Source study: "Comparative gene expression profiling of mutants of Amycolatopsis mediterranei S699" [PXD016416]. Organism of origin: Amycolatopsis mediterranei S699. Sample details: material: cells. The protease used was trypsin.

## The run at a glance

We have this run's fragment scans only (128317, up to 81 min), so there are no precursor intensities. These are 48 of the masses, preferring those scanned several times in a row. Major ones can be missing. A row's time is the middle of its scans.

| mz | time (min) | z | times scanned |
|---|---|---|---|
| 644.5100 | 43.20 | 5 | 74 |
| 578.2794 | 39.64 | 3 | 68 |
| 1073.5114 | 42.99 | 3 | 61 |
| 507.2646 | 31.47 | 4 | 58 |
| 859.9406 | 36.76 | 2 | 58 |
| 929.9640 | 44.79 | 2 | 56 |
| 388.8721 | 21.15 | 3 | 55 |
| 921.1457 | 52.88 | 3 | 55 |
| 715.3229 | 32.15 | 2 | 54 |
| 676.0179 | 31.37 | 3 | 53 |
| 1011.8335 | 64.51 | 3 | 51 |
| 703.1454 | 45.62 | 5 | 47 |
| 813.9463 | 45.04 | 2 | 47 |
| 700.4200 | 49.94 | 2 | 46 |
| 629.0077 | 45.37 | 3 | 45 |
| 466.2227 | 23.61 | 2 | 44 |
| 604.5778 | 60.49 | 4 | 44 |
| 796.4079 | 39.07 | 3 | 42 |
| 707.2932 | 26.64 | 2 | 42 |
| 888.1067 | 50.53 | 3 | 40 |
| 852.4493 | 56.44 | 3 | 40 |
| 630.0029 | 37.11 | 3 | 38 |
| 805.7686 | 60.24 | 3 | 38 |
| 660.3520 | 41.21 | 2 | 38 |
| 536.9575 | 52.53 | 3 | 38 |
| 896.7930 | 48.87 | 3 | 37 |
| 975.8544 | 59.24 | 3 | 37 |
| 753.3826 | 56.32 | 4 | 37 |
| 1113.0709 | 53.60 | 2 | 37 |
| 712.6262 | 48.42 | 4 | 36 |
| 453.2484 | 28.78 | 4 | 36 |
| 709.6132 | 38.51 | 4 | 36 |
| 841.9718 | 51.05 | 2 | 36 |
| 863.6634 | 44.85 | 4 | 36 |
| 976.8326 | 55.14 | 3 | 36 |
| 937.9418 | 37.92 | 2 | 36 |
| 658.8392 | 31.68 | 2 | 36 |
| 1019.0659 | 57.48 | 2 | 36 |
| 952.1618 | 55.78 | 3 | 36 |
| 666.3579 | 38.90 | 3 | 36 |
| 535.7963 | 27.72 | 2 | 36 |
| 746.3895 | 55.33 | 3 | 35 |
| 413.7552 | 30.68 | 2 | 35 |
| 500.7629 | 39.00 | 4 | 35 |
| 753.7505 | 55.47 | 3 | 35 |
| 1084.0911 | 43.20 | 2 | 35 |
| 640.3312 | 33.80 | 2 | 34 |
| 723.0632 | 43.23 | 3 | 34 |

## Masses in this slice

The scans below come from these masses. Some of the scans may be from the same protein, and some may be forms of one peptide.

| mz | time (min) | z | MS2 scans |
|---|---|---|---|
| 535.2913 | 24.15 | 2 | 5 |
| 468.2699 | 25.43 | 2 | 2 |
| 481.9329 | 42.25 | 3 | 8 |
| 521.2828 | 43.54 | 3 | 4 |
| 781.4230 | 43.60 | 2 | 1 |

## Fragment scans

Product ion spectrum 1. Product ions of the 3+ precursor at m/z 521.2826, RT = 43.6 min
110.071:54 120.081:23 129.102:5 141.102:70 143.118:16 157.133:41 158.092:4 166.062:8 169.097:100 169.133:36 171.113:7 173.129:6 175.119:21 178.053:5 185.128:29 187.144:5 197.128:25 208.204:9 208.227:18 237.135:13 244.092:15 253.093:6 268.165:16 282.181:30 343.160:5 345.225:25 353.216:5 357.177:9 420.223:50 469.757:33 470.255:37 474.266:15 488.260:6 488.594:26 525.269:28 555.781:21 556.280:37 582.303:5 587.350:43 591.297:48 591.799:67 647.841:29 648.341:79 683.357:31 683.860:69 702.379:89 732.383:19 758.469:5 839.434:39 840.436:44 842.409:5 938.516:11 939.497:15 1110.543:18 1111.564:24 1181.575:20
Likeliest peptide: VPALAGDVHDLEGLR
Conf.: 99%
Other possibilities: nothing close
Peak labels:
110.071 54 imm(H)
120.081 23 none
129.102 5 none
141.102 70 int(PA-28)
143.118 16 int(GL-28)
157.133 41 int(AL-28)
158.092 4 y1-17
166.062 8 none
169.097 100 int(PA)
169.133 36 a2
171.113 7 int(GL)
173.129 6 none
175.119 21 y1
178.053 5 none
185.128 29 int(AL)
187.144 5 none
197.128 25 b2
208.204 9 none
208.227 18 none
237.135 13 int(VH)
244.092 15 int(AGD)
253.093 6 int(HD)
268.165 16 b3
282.181 30 int(PAL)
343.160 5 int(AGDV)
345.225 25 y3
353.216 5 int(PALA)
357.177 9 int(LAGD)
420.223 50 y7^2+
469.757 33 y8^2+
470.255 37 y8^2+ iso1
474.266 15 y4
488.260 6 y14^3+
488.594 26 none
525.269 28 int(PALAGD)
555.781 21 y10^2+
556.280 37 none
582.303 5 none
587.350 43 y5
591.297 48 y11^2+
591.799 67 y11^2+ iso1
647.841 29 y12^2+
648.341 79 none
683.357 31 y13^2+
683.860 69 none
702.379 89 y6
732.383 19 none
758.469 5 none
839.434 39 y7
840.436 44 none
842.409 5 none
938.516 11 y8
939.497 15 none
1110.543 18 y10
1111.564 24 none
1181.575 20 none

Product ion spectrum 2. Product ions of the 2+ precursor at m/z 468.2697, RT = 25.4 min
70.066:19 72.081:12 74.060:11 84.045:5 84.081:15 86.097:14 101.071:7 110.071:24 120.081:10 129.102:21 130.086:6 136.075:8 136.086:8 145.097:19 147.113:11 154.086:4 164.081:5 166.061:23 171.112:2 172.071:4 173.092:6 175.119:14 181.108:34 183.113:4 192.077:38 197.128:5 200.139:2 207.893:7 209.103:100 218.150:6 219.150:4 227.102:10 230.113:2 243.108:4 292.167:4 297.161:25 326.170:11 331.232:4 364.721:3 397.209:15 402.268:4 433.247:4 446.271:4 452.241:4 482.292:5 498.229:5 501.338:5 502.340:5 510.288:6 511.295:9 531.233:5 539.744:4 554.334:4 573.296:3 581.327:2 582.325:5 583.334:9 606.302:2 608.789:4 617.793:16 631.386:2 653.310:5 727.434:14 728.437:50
Likeliest peptide: AHPEVALAK
Conf.: 99%
Other possibilities: nothing close
Peak labels:
70.066 19 imm(P)
72.081 12 imm(V)
74.060 11 none
84.045 5 imm(E-18)
84.081 15 imm(K-17)
86.097 14 imm(L/I)
101.071 7 none
110.071 24 imm(H)
120.081 10 none
129.102 21 y1-18
130.086 6 y1-17
136.075 8 none
136.086 8 none
145.097 19 none
147.113 11 y1
154.086 4 none
164.081 5 none
166.061 23 none
171.112 2 none
172.071 4 none
173.092 6 none
175.119 14 none
181.108 34 a2
183.113 4 none
192.077 38 none
197.128 5 none
200.139 2 y2-18
207.893 7 none
209.103 100 b2
218.150 6 y2
219.150 4 none
227.102 10 none
230.113 2 none
243.108 4 none
292.167 4 none
297.161 25 none
326.170 11 int(PEV)
331.232 4 y3
364.721 3 none
397.209 15 int(PEVA)
402.268 4 y4
433.247 4 none
446.271 4 none
452.241 4 none
482.292 5 none
498.229 5 none
501.338 5 y5
502.340 5 none
510.288 6 int(PEVAL)
511.295 9 none
531.233 5 none
539.744 4 none
554.334 4 none
573.296 3 none
581.327 2 int(PEVALA)
582.325 5 none
583.334 9 none
606.302 2 none
608.789 4 none
617.793 16 none
631.386 2 none
653.310 5 none
727.434 14 y7
728.437 50 none

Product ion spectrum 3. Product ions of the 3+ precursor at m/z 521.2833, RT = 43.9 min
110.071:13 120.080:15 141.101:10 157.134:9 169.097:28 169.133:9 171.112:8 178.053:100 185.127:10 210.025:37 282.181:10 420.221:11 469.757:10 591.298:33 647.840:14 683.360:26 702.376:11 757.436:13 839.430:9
Same precursor as scan 1 and at about the same time. The peaks in common include that scan's y6, y7, y7^2+, y8^2+, y11^2+, y12^2+ and y13^2+.
Likeliest peptide: VPALAGDVHDLEGLR
Conf.: 90%
Other possibilities: nothing close
Peak labels:
110.071 13 imm(H)
120.080 15 none
141.101 10 none
157.134 9 none
169.097 28 none
169.133 9 a2
171.112 8 none
178.053 100 none
185.127 10 none
210.025 37 none
282.181 10 int(PAL)
420.221 11 y7^2+
469.757 10 y8^2+
591.298 33 y11^2+
647.840 14 y12^2+
683.360 26 y13^2+
702.376 11 y6
757.436 13 none
839.430 9 y7

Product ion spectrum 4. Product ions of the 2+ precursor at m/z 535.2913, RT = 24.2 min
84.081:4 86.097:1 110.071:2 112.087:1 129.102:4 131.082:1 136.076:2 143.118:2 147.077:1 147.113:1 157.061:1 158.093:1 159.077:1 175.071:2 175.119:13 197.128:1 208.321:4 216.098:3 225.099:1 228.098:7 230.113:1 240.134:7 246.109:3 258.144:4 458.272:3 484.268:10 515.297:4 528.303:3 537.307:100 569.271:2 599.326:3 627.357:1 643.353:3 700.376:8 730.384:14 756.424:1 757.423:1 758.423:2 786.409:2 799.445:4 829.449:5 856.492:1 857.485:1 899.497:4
Likeliest peptide: VPSPRQETR
Conf.: 30%
Other possibilities: anything else [70%]
Peak labels:
84.081 4 none
86.097 1 none
110.071 2 none
112.087 1 imm(R-17)
129.102 4 none
131.082 1 none
136.076 2 none
143.118 2 none
147.077 1 none
147.113 1 none
157.061 1 none
158.093 1 y1-17
159.077 1 none
175.071 2 none
175.119 13 y1
197.128 1 b2
208.321 4 none
216.098 3 none
225.099 1 none
228.098 7 none
230.113 1 none
240.134 7 none
246.109 3 none
258.144 4 none
458.272 3 none
484.268 10 none
515.297 4 none
528.303 3 none
537.307 100 b5
569.271 2 none
599.326 3 none
627.357 1 none
643.353 3 none
700.376 8 none
730.384 14 none
756.424 1 none
757.423 1 none
758.423 2 none
786.409 2 y6
799.445 4 none
829.449 5 none
856.492 1 none
857.485 1 none
899.497 4 none

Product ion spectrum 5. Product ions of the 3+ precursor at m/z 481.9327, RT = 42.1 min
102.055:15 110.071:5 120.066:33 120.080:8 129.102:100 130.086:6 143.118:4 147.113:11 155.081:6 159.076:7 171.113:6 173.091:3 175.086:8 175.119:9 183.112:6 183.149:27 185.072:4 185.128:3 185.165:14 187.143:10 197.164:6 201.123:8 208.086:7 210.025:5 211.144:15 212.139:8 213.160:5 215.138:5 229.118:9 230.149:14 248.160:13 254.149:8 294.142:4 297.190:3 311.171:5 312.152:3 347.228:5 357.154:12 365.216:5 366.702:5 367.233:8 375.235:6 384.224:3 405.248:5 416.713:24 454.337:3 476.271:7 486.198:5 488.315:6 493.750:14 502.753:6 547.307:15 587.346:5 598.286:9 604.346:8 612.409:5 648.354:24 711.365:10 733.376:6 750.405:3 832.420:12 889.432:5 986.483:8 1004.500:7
Likeliest peptide: no confident match

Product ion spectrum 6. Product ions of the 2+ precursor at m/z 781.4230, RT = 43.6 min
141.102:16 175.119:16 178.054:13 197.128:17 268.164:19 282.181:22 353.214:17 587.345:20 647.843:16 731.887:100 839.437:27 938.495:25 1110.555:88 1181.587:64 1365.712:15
The same neutral mass as scan 1, in a different charge state and at about the same time. The peaks in common include scan 1's b2, b3, y1, y5, y7, y8, y10 and y12^2+.
Likeliest peptide: VPALAGDVHDLEGLR
Conf.: 99%
Other possibilities: nothing close
Peak labels:
141.102 16 none
175.119 16 y1
178.054 13 none
197.128 17 b2
268.164 19 b3
282.181 22 int(PAL)
353.214 17 none
587.345 20 y5
647.843 16 y12^2+
731.887 100 y14^2+
839.437 27 y7
938.495 25 y8
1110.555 88 y10
1181.587 64 y11
1365.712 15 y13

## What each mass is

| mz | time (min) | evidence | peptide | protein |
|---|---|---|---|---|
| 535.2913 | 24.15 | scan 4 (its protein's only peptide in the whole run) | VPSPRQETR (only a guess) | Chaperone protein DnaK-like protein (A0A9R0NZY4), if the peptide is right (rests on one peptide) |
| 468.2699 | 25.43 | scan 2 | AHPEVALAK | Anion-transporting ATPase (A0A9R0UE75) |
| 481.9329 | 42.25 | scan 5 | no label | - |
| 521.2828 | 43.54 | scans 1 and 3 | VPALAGDVHDLEGLR | Anion-transporting ATPase (A0A9R0UE75) |
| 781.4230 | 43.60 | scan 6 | VPALAGDVHDLEGLR | Anion-transporting ATPase (A0A9R0UE75) |

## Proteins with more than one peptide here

- Scans 1, 2, 3 and 6: 2 peptides of Anion-transporting ATPase (RAM_45415, A0A9R0UE75). These scans cover residues 342-365 of its 373 residues.